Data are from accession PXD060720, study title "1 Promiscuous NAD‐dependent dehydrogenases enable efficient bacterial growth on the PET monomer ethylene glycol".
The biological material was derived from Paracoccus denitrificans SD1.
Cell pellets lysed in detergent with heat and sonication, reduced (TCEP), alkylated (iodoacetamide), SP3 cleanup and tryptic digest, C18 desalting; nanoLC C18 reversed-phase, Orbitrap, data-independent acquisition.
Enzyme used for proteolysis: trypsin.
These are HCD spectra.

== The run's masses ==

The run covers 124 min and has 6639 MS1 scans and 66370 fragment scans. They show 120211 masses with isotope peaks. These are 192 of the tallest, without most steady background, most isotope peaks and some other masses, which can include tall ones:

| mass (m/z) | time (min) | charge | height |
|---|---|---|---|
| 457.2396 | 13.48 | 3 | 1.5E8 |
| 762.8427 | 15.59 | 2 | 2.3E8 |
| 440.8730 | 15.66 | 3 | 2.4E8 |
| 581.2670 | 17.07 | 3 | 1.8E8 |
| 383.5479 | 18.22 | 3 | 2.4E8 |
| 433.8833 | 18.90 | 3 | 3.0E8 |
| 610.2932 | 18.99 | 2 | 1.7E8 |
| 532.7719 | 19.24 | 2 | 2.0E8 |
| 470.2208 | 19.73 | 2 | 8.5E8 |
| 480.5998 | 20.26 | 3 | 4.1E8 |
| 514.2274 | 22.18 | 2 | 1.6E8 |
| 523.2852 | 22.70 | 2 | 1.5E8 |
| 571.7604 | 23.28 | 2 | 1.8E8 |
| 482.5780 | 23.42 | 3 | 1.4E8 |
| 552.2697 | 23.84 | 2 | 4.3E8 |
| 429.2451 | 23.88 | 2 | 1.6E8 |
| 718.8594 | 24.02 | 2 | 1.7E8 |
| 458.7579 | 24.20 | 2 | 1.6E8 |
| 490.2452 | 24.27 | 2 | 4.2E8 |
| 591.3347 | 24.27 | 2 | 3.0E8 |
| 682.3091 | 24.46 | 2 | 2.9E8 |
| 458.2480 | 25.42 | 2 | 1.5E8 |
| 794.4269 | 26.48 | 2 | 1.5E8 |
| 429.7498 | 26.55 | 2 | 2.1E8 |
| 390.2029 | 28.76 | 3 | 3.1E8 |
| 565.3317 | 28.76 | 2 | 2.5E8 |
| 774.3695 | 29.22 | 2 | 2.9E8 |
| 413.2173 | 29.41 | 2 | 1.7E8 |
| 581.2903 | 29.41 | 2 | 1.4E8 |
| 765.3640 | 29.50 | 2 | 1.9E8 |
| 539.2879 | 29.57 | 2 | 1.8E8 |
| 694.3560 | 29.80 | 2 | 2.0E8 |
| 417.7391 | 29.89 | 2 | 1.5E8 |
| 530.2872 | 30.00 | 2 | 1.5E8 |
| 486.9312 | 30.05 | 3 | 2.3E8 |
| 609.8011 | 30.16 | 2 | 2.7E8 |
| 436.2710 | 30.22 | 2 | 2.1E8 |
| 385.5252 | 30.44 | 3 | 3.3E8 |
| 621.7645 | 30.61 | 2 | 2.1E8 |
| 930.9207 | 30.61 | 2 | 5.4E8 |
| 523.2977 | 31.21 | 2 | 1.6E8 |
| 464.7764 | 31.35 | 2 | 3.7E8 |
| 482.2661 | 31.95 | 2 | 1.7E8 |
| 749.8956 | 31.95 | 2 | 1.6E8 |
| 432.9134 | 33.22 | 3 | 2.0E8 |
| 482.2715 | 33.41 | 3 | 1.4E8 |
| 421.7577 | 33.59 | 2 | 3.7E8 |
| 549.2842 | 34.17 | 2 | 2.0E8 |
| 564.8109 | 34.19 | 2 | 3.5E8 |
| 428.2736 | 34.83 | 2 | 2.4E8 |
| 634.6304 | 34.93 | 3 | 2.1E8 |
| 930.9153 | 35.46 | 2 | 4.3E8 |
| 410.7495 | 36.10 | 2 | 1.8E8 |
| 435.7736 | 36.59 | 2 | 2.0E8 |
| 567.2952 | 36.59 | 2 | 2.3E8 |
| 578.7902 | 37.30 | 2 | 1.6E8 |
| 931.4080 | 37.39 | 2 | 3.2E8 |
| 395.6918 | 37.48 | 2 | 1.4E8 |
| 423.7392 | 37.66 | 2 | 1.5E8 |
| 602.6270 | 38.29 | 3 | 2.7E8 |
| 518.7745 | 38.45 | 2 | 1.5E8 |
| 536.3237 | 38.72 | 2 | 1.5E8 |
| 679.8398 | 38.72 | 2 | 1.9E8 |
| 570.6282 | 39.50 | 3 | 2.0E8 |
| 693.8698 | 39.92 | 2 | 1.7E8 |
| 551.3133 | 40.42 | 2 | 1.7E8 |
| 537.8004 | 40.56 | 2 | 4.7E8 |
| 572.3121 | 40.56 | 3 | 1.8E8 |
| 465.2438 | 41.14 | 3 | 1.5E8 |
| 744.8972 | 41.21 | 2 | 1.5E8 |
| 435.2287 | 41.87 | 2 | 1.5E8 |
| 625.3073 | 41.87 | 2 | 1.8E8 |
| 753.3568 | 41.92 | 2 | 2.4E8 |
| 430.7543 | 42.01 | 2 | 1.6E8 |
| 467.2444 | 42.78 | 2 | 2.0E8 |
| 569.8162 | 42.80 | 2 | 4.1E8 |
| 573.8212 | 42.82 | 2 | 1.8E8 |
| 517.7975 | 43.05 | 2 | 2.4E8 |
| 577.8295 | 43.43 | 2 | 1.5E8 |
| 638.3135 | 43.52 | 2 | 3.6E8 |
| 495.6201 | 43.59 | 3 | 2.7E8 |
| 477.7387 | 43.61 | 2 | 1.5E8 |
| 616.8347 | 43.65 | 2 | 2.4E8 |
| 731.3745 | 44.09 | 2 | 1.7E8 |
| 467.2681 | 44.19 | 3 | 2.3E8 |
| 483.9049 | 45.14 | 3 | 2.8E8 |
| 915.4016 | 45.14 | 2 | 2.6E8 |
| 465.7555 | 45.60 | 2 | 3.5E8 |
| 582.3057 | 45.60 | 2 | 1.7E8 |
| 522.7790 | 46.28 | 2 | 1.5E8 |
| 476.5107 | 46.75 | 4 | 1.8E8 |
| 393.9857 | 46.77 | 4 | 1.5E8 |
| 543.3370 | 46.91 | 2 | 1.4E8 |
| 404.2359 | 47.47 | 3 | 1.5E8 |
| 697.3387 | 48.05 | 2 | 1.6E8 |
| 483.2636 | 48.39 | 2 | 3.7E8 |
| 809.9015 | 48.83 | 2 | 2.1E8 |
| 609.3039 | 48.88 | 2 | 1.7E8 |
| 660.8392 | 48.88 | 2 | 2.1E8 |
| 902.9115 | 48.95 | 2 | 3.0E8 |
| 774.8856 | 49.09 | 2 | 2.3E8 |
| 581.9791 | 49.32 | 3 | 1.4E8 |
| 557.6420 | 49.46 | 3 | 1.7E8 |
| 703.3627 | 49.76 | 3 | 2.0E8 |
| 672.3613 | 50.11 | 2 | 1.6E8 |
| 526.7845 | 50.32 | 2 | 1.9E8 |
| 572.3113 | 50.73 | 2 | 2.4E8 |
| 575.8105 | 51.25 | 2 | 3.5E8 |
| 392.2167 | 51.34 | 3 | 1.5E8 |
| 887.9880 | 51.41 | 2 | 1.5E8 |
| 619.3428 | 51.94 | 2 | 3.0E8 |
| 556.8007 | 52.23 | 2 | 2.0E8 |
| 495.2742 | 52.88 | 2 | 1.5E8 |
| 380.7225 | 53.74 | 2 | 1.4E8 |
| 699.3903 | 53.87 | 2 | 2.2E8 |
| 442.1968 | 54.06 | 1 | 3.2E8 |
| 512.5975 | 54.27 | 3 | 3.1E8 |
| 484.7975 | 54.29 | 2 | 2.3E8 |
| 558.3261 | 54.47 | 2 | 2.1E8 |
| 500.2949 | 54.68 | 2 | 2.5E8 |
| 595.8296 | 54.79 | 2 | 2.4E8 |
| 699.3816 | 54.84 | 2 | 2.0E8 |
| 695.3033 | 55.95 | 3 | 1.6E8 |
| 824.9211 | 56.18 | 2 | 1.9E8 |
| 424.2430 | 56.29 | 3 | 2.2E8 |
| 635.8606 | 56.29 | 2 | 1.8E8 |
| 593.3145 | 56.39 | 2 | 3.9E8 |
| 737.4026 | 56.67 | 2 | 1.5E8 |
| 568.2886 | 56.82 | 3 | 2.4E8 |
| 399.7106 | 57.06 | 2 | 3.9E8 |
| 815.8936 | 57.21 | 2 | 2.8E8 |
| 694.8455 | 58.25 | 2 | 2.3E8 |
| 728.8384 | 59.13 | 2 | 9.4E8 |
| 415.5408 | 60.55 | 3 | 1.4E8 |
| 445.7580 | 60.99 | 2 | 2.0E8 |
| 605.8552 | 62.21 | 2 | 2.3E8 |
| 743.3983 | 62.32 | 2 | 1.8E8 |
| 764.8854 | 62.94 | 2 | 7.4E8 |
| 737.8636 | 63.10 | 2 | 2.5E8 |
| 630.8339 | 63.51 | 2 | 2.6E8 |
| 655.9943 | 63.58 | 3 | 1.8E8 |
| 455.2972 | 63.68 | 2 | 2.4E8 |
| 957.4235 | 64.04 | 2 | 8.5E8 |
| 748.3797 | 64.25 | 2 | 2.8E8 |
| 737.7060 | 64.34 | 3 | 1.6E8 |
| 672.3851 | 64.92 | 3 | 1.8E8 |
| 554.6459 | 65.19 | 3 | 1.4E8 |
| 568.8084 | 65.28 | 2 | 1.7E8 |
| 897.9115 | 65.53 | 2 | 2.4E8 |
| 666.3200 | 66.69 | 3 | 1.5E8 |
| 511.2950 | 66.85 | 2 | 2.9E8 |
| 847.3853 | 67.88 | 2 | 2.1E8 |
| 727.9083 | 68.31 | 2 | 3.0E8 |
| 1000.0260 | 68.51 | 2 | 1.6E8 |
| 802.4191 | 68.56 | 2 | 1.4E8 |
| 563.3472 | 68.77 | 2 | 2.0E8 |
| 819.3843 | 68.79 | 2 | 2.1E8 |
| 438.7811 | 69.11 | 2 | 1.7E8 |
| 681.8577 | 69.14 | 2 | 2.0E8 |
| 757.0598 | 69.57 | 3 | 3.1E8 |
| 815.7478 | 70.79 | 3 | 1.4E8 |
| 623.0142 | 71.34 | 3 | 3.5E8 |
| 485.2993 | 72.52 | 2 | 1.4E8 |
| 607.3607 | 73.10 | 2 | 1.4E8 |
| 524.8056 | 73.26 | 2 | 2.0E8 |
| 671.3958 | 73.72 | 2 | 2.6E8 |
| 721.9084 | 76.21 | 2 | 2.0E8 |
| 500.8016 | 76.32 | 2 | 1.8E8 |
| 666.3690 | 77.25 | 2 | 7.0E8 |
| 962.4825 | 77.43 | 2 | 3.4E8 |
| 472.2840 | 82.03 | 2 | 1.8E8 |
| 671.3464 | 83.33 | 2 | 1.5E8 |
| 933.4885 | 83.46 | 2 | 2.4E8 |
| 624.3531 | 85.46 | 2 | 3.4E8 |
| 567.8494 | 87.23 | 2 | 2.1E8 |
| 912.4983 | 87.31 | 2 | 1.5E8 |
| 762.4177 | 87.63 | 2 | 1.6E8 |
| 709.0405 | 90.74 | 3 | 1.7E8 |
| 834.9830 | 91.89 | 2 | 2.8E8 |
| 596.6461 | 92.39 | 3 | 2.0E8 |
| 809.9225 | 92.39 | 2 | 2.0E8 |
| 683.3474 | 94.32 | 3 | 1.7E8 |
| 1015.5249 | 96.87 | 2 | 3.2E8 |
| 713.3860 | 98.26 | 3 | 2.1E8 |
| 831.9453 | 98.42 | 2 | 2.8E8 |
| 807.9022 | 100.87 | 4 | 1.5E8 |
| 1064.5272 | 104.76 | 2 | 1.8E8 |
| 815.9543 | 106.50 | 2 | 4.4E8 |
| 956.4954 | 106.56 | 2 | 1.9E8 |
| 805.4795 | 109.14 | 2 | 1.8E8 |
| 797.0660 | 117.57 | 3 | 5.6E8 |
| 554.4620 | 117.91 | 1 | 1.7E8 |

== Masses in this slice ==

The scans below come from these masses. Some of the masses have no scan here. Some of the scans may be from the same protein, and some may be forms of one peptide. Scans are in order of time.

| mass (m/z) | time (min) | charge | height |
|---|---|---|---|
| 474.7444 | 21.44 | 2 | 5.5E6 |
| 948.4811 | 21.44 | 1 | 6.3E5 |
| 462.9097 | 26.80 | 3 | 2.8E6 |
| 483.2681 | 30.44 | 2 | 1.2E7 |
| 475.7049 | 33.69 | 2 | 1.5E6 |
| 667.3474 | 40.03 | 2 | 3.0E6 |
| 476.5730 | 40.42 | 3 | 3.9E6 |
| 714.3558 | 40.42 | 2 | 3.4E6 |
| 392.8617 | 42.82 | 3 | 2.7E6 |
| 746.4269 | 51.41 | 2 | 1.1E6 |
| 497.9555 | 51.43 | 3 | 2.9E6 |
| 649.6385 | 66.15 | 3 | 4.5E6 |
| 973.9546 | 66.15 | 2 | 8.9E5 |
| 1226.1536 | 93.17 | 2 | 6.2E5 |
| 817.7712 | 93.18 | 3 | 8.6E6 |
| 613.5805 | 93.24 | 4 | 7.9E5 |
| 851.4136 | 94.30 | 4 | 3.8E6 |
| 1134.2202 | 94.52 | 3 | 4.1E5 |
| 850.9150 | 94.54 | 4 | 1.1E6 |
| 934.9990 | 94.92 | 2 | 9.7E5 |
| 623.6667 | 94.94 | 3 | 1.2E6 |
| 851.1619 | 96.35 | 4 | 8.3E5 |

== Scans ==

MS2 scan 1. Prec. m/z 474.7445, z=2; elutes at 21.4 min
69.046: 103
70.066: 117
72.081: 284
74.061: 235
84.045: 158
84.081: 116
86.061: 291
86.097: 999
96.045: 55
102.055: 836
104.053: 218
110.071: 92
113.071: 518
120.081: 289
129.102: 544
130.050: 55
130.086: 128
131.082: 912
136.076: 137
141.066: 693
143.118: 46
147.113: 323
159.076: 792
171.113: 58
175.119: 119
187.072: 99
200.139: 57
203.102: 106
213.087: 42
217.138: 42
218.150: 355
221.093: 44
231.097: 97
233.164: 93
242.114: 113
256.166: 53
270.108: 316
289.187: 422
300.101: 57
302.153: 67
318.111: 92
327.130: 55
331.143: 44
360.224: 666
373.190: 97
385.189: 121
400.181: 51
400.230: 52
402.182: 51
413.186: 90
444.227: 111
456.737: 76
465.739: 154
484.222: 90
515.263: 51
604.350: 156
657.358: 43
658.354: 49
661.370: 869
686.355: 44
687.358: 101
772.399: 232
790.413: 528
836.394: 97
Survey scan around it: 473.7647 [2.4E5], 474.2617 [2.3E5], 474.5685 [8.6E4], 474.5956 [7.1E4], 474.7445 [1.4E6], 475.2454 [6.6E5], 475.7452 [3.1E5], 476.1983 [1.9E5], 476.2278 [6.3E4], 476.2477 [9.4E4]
Peak assignments:
mz,ion
74.06,immonium T
84.05,immonium E-18
84.08,immonium K-17
86.10,immonium L/I
102.06,immonium E
104.05,immonium M
129.10,y1-18
130.09,y1-17
131.08,a2
141.07,b2-18
147.11,y1
159.08,b2
187.07,internal-EG
200.14,y2-18
203.10,internal-TE-28
213.09,internal-TE-18
218.15,y2
231.10,internal-TE
256.17,internal-IAA
270.11,b3-18
289.19,y3
300.10,internal-EGM-18
302.15,internal-GMI
318.11,internal-EGM
327.13,b4-18
360.22,y4
373.19,internal-GMIA
465.74,p-18^2+
604.35,y6
661.37,y7
772.40,y8-18
790.41,y8
First choice: GTEGMIAAAK
Confidence: high
From: CTP synthase (pyrG, A1B8D4)

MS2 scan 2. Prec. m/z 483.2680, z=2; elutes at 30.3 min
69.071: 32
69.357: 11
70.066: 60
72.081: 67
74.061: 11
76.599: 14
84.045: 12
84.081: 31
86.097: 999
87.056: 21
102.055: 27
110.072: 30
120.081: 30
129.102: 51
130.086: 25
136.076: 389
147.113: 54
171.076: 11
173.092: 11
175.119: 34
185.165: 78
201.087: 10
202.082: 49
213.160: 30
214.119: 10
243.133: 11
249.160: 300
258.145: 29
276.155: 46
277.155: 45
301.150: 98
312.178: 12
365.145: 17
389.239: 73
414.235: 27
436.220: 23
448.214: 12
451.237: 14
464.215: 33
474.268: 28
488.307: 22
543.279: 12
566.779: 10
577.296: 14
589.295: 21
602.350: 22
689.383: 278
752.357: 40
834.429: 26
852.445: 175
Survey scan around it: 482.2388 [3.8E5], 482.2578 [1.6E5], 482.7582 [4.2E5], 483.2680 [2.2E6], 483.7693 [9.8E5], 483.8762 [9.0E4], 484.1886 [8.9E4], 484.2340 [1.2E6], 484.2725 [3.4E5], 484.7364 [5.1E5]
Peak assignments:
mz,ion
72.08,immonium V
84.05,immonium E-18
84.08,immonium K-17
86.10,immonium L/I
87.06,immonium N
102.06,immonium E
129.10,y1-18
130.09,y1-17
136.08,immonium Y
147.11,y1
185.17,internal-VL-28
202.08,internal-SN
213.16,internal-VL
214.12,internal-NV
243.13,internal-LE
249.16,a2
258.15,y2-18
276.16,y2
277.16,b2
301.15,internal-SNV
365.15,internal-YSN
389.24,y3
414.24,internal-SNVL
464.22,internal-YSNV
474.27,p-18^2+
488.31,y4
577.30,b5
602.35,y5
689.38,y6
834.43,y7-18
852.45,y7
First choice: IYSNVLEK
Confidence: high
From: CTP synthase (pyrG, A1B8D4)

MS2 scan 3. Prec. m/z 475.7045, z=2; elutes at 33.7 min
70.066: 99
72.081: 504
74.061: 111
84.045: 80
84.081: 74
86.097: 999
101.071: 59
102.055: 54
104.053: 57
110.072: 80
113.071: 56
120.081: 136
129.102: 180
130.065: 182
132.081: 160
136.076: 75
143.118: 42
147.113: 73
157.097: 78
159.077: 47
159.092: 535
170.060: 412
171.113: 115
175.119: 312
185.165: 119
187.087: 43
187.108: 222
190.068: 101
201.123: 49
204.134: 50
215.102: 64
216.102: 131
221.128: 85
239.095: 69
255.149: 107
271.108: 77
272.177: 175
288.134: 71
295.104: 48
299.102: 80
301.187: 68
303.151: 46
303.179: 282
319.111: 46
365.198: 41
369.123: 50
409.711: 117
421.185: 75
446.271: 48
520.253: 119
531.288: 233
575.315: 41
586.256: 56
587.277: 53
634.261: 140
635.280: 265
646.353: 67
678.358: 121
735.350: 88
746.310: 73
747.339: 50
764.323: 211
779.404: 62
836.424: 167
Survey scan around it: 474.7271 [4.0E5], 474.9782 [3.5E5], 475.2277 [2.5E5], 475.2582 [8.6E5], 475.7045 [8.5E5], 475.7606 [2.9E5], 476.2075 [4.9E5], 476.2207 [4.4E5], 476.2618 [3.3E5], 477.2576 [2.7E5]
Peak assignments:
mz,ion
72.08,immonium V
84.05,immonium E-18
102.06,immonium E
104.05,immonium M
159.09,immonium W
175.12,y1
288.13,a2
421.19,y3
520.25,y4
635.28,y5
746.31,y6-18
764.32,y6
First choice: WEDVMDR
Confidence: high
From: CTP synthase (pyrG, A1B8D4)

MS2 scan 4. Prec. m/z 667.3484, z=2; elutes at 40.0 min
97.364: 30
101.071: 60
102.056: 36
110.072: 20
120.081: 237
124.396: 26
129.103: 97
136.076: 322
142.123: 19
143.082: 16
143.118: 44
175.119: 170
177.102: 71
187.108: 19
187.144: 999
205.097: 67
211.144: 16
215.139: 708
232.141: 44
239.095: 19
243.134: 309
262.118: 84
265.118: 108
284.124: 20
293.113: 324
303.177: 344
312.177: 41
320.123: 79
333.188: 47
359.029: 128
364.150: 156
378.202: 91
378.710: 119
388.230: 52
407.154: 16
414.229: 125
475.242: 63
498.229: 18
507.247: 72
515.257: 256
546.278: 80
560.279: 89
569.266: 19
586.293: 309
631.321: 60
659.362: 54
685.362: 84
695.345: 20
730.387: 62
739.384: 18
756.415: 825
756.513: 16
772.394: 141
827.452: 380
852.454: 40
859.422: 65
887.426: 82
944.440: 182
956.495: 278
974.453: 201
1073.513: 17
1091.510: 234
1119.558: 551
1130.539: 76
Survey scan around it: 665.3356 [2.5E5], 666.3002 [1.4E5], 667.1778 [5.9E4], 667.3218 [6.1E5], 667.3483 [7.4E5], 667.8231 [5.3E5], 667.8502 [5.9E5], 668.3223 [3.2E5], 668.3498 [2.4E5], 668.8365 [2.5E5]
Peak assignments:
mz,ion
102.06,immonium E
110.07,immonium H
136.08,immonium Y
175.12,y1
187.14,a2
211.14,internal-PL
215.14,b2
265.12,internal-YE-28
293.11,internal-YE
312.18,y2
364.15,internal-YEA
378.20,b3
378.71,y6^2+
414.23,y7^2+
475.24,y3
507.25,b4
546.28,y4
560.28,y9^2+
659.36,y5
739.38,y6-17
756.42,y6
827.45,y7
956.50,y8
1119.56,y9
First choice: TIYEAPLAYHR
Confidence: high
From: CTP synthase (pyrG, A1B8D4)
Likely co-fragmented peptide: LEFGDSVAPDQR (2+, m/z 667.32): b2 243.13, y2 303.18, y4 515.26, y5 586.29, y6 685.36, y7 772.39, y8 887.43, y9 944.44, y10 1091.51

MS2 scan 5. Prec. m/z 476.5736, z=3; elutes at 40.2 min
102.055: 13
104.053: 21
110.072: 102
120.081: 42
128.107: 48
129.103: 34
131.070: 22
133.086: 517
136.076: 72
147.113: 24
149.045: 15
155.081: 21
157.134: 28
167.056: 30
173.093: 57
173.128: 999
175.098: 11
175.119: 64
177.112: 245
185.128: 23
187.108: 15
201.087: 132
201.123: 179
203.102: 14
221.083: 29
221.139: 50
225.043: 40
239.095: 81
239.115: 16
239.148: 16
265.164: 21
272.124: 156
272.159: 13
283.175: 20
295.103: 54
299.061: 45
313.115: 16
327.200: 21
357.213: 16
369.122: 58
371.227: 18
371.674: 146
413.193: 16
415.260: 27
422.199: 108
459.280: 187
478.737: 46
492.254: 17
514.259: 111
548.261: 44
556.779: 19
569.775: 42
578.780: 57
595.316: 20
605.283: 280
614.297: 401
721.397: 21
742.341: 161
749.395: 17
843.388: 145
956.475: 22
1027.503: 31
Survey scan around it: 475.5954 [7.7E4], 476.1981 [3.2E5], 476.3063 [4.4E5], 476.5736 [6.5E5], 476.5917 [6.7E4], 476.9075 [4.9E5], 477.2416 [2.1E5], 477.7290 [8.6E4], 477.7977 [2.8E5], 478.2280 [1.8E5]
Peak assignments:
mz,ion
102.06,immonium E
104.05,immonium M
110.07,immonium H
157.13,internal-IA-28
173.09,internal-AE-28
173.13,a2
175.12,y1
185.13,internal-IA
201.09,internal-AE
201.12,b2
239.12,internal-TH
272.12,internal-AEA
272.16,b3
371.67,y7^2+
413.19,y8-18^2+
422.20,y8^2+
478.74,y9^2+
514.26,y10^2+
548.26,y5
569.78,y11-18^2+
578.78,y11^2+
605.28,y6
614.30,y12^2+
742.34,y7
843.39,y8
956.48,y9
1027.50,y10
First choice: SIAEALTHGGMANR
Confidence: high
From: CTP synthase (pyrG, A1B8D4)

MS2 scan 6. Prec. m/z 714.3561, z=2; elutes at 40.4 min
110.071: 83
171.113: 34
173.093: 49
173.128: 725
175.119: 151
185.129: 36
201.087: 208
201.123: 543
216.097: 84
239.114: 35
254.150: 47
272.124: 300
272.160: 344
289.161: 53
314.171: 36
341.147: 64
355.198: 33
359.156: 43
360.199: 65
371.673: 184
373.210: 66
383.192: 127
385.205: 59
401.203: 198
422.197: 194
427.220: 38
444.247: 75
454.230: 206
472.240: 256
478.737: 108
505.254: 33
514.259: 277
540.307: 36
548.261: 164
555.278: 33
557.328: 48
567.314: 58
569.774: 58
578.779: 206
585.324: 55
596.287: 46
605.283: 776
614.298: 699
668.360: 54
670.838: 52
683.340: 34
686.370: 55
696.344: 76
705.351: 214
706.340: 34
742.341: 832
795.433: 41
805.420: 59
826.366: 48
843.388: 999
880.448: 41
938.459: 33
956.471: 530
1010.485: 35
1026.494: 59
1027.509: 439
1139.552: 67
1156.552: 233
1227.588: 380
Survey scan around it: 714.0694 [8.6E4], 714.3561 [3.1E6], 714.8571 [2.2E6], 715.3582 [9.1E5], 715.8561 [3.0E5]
Same neutral mass as scan 5, in a different charge state and at about the same time. The peaks in common include scan 5's y8, y8^2+, y9, y9^2+, y10, y10^2+, y11^2+ and y12^2+.
Peak assignments:
mz,ion
110.07,immonium H
173.09,internal-AE-28
173.13,a2
175.12,y1
185.13,internal-IA
201.09,internal-AE
201.12,b2
239.11,internal-TH
254.15,b3-18
272.12,internal-AEA
272.16,b3
289.16,y2
314.17,internal-IAE
360.20,y3
371.67,y7^2+
373.21,a4
383.19,b4-18
385.21,internal-IAEA
401.20,b4
422.20,y8^2+
444.25,a5
454.23,b5-18
472.24,b5
478.74,y9^2+
505.25,y10-18^2+
514.26,y10^2+
548.26,y5
557.33,a6
567.31,b6-18
569.77,y11-18^2+
578.78,y11^2+
585.32,b6
605.28,y6
614.30,y12^2+
668.36,b7-18
670.84,y13^2+
686.37,b7
705.35,p-18^2+
742.34,y7
805.42,b8-18
826.37,y8-17
843.39,y8
880.45,b9
938.46,y9-18
956.47,y9
1010.49,y10-17
1027.51,y10
1139.55,b12
1156.55,y11
1227.59,y12
First choice: SIAEALTHGGMANR
Confidence: high
From: CTP synthase (pyrG, A1B8D4)

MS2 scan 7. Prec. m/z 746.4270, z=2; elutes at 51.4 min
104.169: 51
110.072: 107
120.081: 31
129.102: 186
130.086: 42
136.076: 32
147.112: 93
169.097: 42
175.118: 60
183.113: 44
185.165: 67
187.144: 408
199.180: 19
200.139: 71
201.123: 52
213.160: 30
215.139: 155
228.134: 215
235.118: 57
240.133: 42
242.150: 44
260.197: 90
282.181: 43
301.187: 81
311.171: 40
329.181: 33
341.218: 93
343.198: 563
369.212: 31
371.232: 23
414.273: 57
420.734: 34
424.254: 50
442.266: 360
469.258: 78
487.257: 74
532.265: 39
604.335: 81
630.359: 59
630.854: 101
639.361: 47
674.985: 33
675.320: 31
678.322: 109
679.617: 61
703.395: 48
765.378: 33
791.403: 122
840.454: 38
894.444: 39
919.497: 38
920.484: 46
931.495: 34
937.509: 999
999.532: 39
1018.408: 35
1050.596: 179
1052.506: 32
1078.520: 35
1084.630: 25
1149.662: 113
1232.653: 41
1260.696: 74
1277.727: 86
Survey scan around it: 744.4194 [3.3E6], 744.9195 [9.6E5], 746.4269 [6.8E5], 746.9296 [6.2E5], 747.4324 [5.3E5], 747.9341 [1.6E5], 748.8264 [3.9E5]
Peak assignments:
mz,ion
110.07,immonium H
129.10,y1-18
130.09,y1-17
147.11,y1
183.11,internal-VT-18
185.17,internal-VI-28
187.14,a2
200.14,internal-QV-28
201.12,internal-VT
213.16,internal-VI
215.14,b2
228.13,internal-QV
235.12,internal-PH
242.15,internal-IQ
260.20,y2
341.22,internal-IQV
343.20,b3
371.23,y3-18
414.27,a4
420.73,y7^2+
424.25,b4-18
442.27,b4
469.26,y8^2+
604.34,y5
630.36,y11-18^2+
630.85,y11-17^2+
639.36,y11^2+
678.32,internal-PHVTNE
703.40,y6
840.45,y7
919.50,y8-18
920.48,y8-17
937.51,y8
1050.60,y9
1149.66,y10
1232.65,b11
1260.70,y11-17
1277.73,y11
First choice: TIQVIPHVTNEIK
Confidence: high
From: CTP synthase (pyrG, A1B8D4)

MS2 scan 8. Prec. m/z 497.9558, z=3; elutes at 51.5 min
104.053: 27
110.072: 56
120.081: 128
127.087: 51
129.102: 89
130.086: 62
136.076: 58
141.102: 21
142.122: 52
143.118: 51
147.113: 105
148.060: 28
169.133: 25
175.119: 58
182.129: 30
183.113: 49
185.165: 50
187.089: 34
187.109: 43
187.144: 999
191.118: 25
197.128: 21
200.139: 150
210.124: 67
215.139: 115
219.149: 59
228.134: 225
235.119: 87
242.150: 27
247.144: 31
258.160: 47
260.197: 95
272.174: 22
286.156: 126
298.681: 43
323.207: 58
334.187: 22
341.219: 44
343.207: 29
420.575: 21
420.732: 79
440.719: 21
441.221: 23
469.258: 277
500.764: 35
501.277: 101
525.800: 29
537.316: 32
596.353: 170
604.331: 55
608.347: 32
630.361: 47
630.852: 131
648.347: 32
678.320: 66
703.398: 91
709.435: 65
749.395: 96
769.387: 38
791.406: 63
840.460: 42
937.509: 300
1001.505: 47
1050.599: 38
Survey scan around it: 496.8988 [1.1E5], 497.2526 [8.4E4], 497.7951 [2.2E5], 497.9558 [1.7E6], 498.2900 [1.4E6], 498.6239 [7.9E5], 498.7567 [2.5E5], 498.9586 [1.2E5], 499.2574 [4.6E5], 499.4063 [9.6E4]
The same neutral mass as scan 7, in a different charge state and at about the same time. Recurring here: that scan's y2, y5, y6, y7, y7^2+, y8, y8^2+ and y9.
Peak assignments:
mz,ion
110.07,immonium H
129.10,y1-18
130.09,y1-17
147.11,y1
187.14,a2
197.13,b2-18
200.14,internal-QV-28
215.14,b2
228.13,internal-QV
235.12,internal-PH
242.15,internal-IQ
260.20,y2
334.19,internal-PHV
341.22,internal-IQV
420.73,y7^2+
469.26,y8^2+
525.80,y9^2+
604.33,y5
630.36,y11-18^2+
630.85,y11-17^2+
678.32,internal-PHVTNE
703.40,y6
840.46,y7
937.51,y8
1050.60,y9
First choice: TIQVIPHVTNEIK
Confidence: high
From: CTP synthase (pyrG, A1B8D4)

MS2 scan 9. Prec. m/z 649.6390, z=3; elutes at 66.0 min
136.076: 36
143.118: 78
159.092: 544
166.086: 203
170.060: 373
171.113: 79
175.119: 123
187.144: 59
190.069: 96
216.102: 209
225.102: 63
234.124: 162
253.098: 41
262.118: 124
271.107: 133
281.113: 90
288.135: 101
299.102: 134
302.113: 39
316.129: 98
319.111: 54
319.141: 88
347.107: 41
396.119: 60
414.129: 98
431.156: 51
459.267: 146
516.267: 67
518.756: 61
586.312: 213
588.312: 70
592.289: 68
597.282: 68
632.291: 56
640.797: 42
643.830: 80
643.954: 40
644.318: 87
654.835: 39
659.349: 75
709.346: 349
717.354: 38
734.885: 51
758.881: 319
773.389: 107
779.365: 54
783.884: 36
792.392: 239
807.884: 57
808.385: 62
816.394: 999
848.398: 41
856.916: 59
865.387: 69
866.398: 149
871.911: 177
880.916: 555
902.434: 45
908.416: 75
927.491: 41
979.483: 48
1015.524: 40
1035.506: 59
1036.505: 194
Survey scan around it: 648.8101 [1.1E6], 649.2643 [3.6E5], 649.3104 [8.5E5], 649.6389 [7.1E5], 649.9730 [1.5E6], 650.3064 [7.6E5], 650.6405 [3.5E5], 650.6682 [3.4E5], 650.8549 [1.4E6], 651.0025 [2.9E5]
Peak assignments:
mz,ion
159.09,immonium W
175.12,y1
288.14,a2
316.13,b2
431.16,b3
459.27,y4
586.31,y10^2+
588.31,y5
643.83,y11^2+
659.35,y6
709.35,y12^2+
758.88,y13^2+
773.39,y7
807.88,y14-17^2+
808.39,y14-17^2+ 13C
816.39,y14^2+
871.91,y15-18^2+
880.92,y15^2+
902.43,y8
1015.52,y9
First choice: WEDVMDRLENAEGQVR
Confidence: high
From: CTP synthase (pyrG, A1B8D4)

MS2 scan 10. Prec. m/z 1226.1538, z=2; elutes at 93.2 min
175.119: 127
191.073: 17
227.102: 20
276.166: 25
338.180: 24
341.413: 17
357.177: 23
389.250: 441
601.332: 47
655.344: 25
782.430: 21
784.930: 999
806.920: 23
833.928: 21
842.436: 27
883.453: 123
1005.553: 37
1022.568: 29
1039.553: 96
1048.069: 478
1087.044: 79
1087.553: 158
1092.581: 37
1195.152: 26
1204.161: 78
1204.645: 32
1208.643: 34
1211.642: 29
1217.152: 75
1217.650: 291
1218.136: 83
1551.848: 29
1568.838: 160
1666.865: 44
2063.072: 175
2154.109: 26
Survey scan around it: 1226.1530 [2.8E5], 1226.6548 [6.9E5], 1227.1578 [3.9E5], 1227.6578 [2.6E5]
Peak assignments:
mz,ion
175.12,y1
276.17,y2
357.18,b4
389.25,y3
601.33,y5
655.34,b7
784.93,y14^2+
833.93,y15-17^2+
842.44,y15^2+
883.45,b9
1005.55,y9-17
1022.57,y9
1039.55,y19-17^2+
1048.07,y19^2+
1092.58,y10-17
1217.15,p-18^2+
1217.65,p-17^2+
1568.84,y14
1666.87,y15-17
2063.07,b20
First choice: AGLDQAVLDAFQISPAPRPDLTR
Confidence: fairly high
From: CTP synthase (pyrG, A1B8D4)

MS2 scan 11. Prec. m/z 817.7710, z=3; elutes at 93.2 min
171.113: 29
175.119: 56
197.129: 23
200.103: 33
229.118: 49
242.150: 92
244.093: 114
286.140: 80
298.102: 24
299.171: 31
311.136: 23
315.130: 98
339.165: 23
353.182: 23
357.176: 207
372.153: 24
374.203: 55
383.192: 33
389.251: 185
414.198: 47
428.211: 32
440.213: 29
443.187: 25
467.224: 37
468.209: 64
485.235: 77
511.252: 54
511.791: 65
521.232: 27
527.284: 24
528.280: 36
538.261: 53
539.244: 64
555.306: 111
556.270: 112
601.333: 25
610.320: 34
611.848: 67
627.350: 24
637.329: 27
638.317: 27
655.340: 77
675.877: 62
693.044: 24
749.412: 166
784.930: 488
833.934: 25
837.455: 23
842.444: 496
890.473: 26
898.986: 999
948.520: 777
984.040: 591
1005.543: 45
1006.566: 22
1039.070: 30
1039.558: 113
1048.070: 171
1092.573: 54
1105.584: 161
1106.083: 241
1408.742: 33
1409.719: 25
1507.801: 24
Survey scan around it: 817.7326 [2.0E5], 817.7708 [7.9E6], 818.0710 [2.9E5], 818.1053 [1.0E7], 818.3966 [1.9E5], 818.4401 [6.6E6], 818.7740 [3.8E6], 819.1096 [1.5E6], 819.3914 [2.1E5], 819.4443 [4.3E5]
The same neutral mass as scan 10, at another charge and at about the same time. The peaks in common include scan 10's b4, b7, y1, y3, y5, y14^2+, y15^2+ and y19^2+.
Peak assignments:
mz,ion
171.11,internal-GL
175.12,y1
200.10,internal-QA
229.12,internal-LD
242.15,b3
244.09,internal-DQ
286.14,internal-GLD
299.17,internal-QAV
315.13,internal-DQA
339.17,b4-18
353.18,internal-SPAP
357.18,b4
389.25,y3
414.20,internal-GLDQ
428.21,internal-LDQA
467.22,b5-18
468.21,b5-17
485.24,b5
511.79,y9^2+
528.28,a6
538.26,b6-18
539.24,b6-17
555.31,y10^2+
556.27,b6
601.33,y5
611.85,y11^2+
627.35,a7
637.33,b7-18
638.32,b7-17
655.34,b7
675.88,y12^2+
749.41,y13^2+
784.93,y14^2+
833.93,y15-17^2+
837.46,y7-17
842.44,y15^2+
890.47,y16-17^2+
898.99,y16^2+
948.52,y17^2+
984.04,y18^2+
1005.54,y9-17
1039.07,y19-18^2+
1039.56,y19-17^2+
1048.07,y19^2+
1092.57,y10-17
1105.58,y20^2+
1106.08,y20^2+ 13C
First choice: AGLDQAVLDAFQISPAPRPDLTR
Confidence: high
From: CTP synthase (pyrG, A1B8D4)

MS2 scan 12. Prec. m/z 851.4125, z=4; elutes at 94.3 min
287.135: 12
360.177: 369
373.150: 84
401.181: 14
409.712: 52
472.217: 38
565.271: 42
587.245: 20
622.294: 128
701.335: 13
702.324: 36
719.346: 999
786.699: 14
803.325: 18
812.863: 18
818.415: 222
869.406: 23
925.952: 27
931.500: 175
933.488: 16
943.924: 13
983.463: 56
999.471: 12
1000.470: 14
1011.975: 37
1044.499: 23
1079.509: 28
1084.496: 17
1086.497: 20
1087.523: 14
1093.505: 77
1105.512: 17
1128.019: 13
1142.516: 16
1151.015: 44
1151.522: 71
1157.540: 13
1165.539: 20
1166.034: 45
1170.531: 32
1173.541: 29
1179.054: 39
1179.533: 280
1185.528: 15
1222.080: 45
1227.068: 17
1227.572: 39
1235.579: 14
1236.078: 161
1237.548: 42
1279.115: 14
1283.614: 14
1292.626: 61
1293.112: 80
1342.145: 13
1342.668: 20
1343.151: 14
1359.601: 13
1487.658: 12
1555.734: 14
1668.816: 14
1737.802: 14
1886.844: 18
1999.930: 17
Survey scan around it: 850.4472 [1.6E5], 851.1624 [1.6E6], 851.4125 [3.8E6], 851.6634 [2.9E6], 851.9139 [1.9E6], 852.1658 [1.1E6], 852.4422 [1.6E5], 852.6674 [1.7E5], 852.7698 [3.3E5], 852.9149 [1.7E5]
Peak assignments:
mz,ion
287.14,y2-17
360.18,y7^2+
373.15,b3
401.18,internal-DWV
409.71,y8^2+
472.22,b4
565.27,y5
587.25,b5
622.29,y6
701.34,y7-18
702.32,y7-17
719.35,y7
803.33,b7
812.86,b15^2+
818.42,y8
869.41,b16^2+
925.95,b17^2+
931.50,y9
983.46,b18^2+
1011.98,b19^2+
1044.50,b9
1084.50,b20-18^2+
1093.51,b20^2+
1142.52,b21-17^2+
1151.02,b21^2+
1151.52,b21^2+ 13C
1170.53,b22-18^2+
1173.54,b10
1179.53,b22^2+
1227.07,b23-18^2+
1227.57,b23-18^2+ 13C
1236.08,b23^2+
1283.61,b24-18^2+
1292.63,b24^2+
1342.15,b25^2+
1359.60,b12
1487.66,b14
1737.80,b16
First choice: ADWVDSEKLEGEGAHLLDGYN[Deamidated]GIIVPGGFGER with an M+1 precursor
Confidence: fairly high
From: CTP synthase (pyrG, A1B8D4)

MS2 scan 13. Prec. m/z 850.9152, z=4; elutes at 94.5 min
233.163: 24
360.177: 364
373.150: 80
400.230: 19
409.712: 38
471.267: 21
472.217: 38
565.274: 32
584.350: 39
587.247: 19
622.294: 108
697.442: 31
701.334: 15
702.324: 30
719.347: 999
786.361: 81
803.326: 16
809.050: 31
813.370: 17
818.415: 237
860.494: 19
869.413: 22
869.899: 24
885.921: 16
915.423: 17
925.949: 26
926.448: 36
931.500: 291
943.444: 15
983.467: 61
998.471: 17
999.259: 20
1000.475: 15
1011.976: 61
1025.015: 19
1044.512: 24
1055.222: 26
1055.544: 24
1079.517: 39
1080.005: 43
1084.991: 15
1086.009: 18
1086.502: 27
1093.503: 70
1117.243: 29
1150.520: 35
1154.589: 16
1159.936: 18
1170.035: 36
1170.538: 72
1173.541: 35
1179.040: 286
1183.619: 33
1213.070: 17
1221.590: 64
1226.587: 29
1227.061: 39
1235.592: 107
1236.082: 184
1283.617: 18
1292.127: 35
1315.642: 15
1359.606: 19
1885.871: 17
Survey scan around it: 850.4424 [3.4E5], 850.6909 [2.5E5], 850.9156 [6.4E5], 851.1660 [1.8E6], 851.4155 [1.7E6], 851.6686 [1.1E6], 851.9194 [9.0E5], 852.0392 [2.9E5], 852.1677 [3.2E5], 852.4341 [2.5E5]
Peak assignments:
mz,ion
360.18,y7^2+
373.15,b3
409.71,y8^2+
472.22,b4
565.27,y5
587.25,b5
622.29,y6
701.33,y7-18
702.32,y7-17
719.35,y7
786.36,b22^3+
803.33,b7
818.42,y8
869.41,b16^2+
925.95,b17^2+
926.45,b17^2+ 13C
931.50,y9
983.47,b18^2+
1011.98,b19^2+
1044.51,b9
1084.99,b20-17^2+
1093.50,b20^2+
1150.52,b21^2+
1170.04,b22-18^2+
1170.54,b22-17^2+
1173.54,b10
1179.04,b22^2+
1226.59,b23-18^2+
1227.06,b23-17^2+
1235.59,b23^2+
1283.62,b24-17^2+
1292.13,b24^2+
1359.61,b12
First choice: ADWVDSEKLEGEGAHLLDGYNGIIVPGGFGER
Confidence: high
From: CTP synthase (pyrG, A1B8D4)

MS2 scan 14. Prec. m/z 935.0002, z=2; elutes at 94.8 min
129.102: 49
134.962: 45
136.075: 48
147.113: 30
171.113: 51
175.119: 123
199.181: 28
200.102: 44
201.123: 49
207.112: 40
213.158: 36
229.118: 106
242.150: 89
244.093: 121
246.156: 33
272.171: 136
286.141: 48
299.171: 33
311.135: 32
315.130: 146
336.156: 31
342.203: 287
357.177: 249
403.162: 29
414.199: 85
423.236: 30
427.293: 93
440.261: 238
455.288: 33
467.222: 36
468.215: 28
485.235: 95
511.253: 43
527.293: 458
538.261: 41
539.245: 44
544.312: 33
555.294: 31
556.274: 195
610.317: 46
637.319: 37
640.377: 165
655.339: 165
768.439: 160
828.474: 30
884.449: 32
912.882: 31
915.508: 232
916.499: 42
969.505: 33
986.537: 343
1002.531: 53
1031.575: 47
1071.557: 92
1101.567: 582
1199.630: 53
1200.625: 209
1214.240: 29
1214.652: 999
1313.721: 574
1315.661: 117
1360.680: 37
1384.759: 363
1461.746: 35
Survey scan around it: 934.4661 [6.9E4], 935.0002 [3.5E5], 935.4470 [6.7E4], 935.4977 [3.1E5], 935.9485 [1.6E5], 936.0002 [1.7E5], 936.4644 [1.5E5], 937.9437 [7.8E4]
Relative to scan 11, the neutral mass is about 582.31 Da lighter. Shared peaks include scan 11's b3, b4, b5, b6, b7 and y1.
Peak assignments:
mz,ion
171.11,internal-GL
175.12,y1
200.10,internal-QA
201.12,internal-IS
213.16,internal-VL
229.12,internal-LD
242.15,b3
244.09,internal-DQ
272.17,y2
286.14,internal-GLD
299.17,internal-QAV
315.13,internal-DQA
357.18,b4
414.20,internal-GLDQ
423.24,y4-17
440.26,y4
467.22,b5-18
485.24,b5
527.29,y5
538.26,b6-18
539.25,b6-17
556.27,b6
640.38,y6
655.34,b7
915.51,y8
969.51,y9-17
986.54,y9
1101.57,b11
1214.65,y11
1313.72,y12
1384.76,y13
First choice: AGLDQAVLDAFQISPAPR
Confidence: high
From: CTP synthase (pyrG, A1B8D4)

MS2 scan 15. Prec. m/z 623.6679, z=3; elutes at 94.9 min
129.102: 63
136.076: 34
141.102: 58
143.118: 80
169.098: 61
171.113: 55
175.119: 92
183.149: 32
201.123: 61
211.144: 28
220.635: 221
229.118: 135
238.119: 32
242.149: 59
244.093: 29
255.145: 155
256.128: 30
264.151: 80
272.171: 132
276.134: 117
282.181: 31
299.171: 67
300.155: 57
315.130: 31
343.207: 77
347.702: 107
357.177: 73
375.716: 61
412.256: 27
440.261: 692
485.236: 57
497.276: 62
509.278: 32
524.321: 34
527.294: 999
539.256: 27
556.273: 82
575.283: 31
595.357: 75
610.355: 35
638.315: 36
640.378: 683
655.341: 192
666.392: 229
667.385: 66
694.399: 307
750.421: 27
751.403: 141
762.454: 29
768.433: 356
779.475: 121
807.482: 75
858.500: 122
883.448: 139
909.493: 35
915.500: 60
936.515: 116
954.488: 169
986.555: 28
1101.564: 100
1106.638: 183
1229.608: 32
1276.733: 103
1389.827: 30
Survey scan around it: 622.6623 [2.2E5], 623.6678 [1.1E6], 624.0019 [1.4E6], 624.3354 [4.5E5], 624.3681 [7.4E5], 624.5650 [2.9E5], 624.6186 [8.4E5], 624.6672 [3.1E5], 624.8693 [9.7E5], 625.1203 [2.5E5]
The same neutral mass as scan 14, in a different charge state and at about the same time. Recurring here: scan 14's b7, b11, y1, y2, y4, y5, y6 and y8.
Peak assignments:
mz,ion
141.10,internal-PA-28
143.12,internal-GL-28
169.10,internal-PA
171.11,internal-GL
175.12,y1
201.12,internal-IS
220.64,y4^2+
229.12,internal-LD
238.12,internal-SPA-18
242.15,b3
244.09,internal-DQ
255.15,y2-17
256.13,internal-SPA
264.15,y5^2+
272.17,y2
276.13,internal-FQ
299.17,internal-QAV
300.16,internal-LDA
315.13,internal-DQA
343.21,y3
357.18,b4
375.72,y7-18^2+
412.26,internal-QAVL
440.26,y4
485.24,b5
509.28,y5-18
527.29,y5
556.27,b6
638.32,b7-17
640.38,y6
655.34,b7
750.42,b8-18
751.40,b8-17
768.43,b8
883.45,b9
915.50,y8
954.49,b10
1101.56,b11
1229.61,b12
First choice: AGLDQAVLDAFQISPAPR
Confidence: high
From: CTP synthase (pyrG, A1B8D4)

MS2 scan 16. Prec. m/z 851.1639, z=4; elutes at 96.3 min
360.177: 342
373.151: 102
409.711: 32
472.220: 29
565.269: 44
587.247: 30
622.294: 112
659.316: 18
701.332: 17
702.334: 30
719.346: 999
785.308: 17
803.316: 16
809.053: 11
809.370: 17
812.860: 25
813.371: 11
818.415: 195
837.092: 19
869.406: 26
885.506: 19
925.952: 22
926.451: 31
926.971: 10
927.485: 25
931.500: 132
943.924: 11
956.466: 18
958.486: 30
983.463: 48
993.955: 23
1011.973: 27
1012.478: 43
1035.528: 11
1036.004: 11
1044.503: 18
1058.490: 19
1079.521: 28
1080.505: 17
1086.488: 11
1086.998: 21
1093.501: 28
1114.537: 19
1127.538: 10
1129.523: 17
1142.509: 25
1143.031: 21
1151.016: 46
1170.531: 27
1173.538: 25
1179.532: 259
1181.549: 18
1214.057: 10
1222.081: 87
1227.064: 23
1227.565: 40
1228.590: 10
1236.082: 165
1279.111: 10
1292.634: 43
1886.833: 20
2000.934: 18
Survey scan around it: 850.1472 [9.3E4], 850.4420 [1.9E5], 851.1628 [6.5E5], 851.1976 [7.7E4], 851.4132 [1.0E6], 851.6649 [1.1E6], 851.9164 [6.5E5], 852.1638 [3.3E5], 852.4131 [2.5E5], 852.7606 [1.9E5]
Against scan 13, the neutral mass is about 0.99 Da heavier. The peaks in common include that scan's b20^2+, y5, y6, y7, y7^2+, y8, y8^2+ and y9. Moved by the same mass, divided by the ion's charge: scan 13's b21^2+ to 1151.02, b22^2+ to 1179.53, b23^2+ to 1236.08.
Peak assignments:
mz,ion
360.18,y7^2+
373.15,b3
409.71,y8^2+
472.22,b4
565.27,y5
587.25,b5
622.29,y6
701.33,y7-18
719.35,y7
785.31,b7-18
803.32,b7
812.86,b15^2+
818.42,y8
869.41,b16^2+
925.95,b17^2+
926.45,b17^2+ 13C
931.50,y9
983.46,b18^2+
1011.97,b19^2+
1012.48,b19^2+ 13C
1044.50,b9
1093.50,b20^2+
1142.51,b21-17^2+
1151.02,b21^2+
1170.53,b22-18^2+
1173.54,b10
1179.53,b22^2+
1227.06,b23-18^2+
1227.57,b23-17^2+
1236.08,b23^2+
First choice: ADWVDSEKLEGEGAHLLDGYN[Deamidated]GIIVPGGFGER
Confidence: high
From: CTP synthase (pyrG, A1B8D4)

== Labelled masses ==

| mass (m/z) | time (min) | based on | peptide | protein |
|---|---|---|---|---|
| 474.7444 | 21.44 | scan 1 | GTEGMIAAAK | pyrG |
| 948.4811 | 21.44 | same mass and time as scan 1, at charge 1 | GTEGMIAAAK | pyrG |
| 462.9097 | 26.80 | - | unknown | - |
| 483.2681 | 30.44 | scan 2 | IYSNVLEK | pyrG |
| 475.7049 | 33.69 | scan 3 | WEDVMDR | pyrG |
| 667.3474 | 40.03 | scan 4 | TIYEAPLAYHR | pyrG |
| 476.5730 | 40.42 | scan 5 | SIAEALTHGGMANR | pyrG |
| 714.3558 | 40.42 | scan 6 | SIAEALTHGGMANR | pyrG |
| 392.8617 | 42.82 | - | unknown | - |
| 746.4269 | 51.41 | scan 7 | TIQVIPHVTNEIK | pyrG |
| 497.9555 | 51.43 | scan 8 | TIQVIPHVTNEIK | pyrG |
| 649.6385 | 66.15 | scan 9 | WEDVMDRLENAEGQVR | pyrG |
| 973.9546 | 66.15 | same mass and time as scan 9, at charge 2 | WEDVMDRLENAEGQVR | pyrG |
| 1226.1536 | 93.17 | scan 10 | AGLDQAVLDAFQISPAPRPDLTR | pyrG |
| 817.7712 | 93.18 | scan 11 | AGLDQAVLDAFQISPAPRPDLTR | pyrG |
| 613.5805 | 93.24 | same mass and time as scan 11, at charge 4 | AGLDQAVLDAFQISPAPRPDLTR | pyrG |
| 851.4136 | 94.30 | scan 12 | ADWVDSEKLEGEGAHLLDGYN[Deamidated]GIIVPGGFGER with an M+1 precursor | pyrG |
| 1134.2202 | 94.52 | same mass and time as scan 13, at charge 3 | ADWVDSEKLEGEGAHLLDGYNGIIVPGGFGER | pyrG |
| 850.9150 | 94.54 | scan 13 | ADWVDSEKLEGEGAHLLDGYNGIIVPGGFGER | pyrG |
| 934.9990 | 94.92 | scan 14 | AGLDQAVLDAFQISPAPR | pyrG |
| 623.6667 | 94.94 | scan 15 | AGLDQAVLDAFQISPAPR | pyrG |
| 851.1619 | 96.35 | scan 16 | ADWVDSEKLEGEGAHLLDGYN[Deamidated]GIIVPGGFGER | pyrG |

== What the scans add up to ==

- Scans 1, 2, 3, 4, 5, 6, 7, 8, 9, 10, 11, 12, 13, 14, 15 and 16: 10 peptides of CTP synthase (pyrG, A1B8D4). These scans cover residues 94-101, 111-123, 242-291, 307-320 and 325-366 of its 547 residues.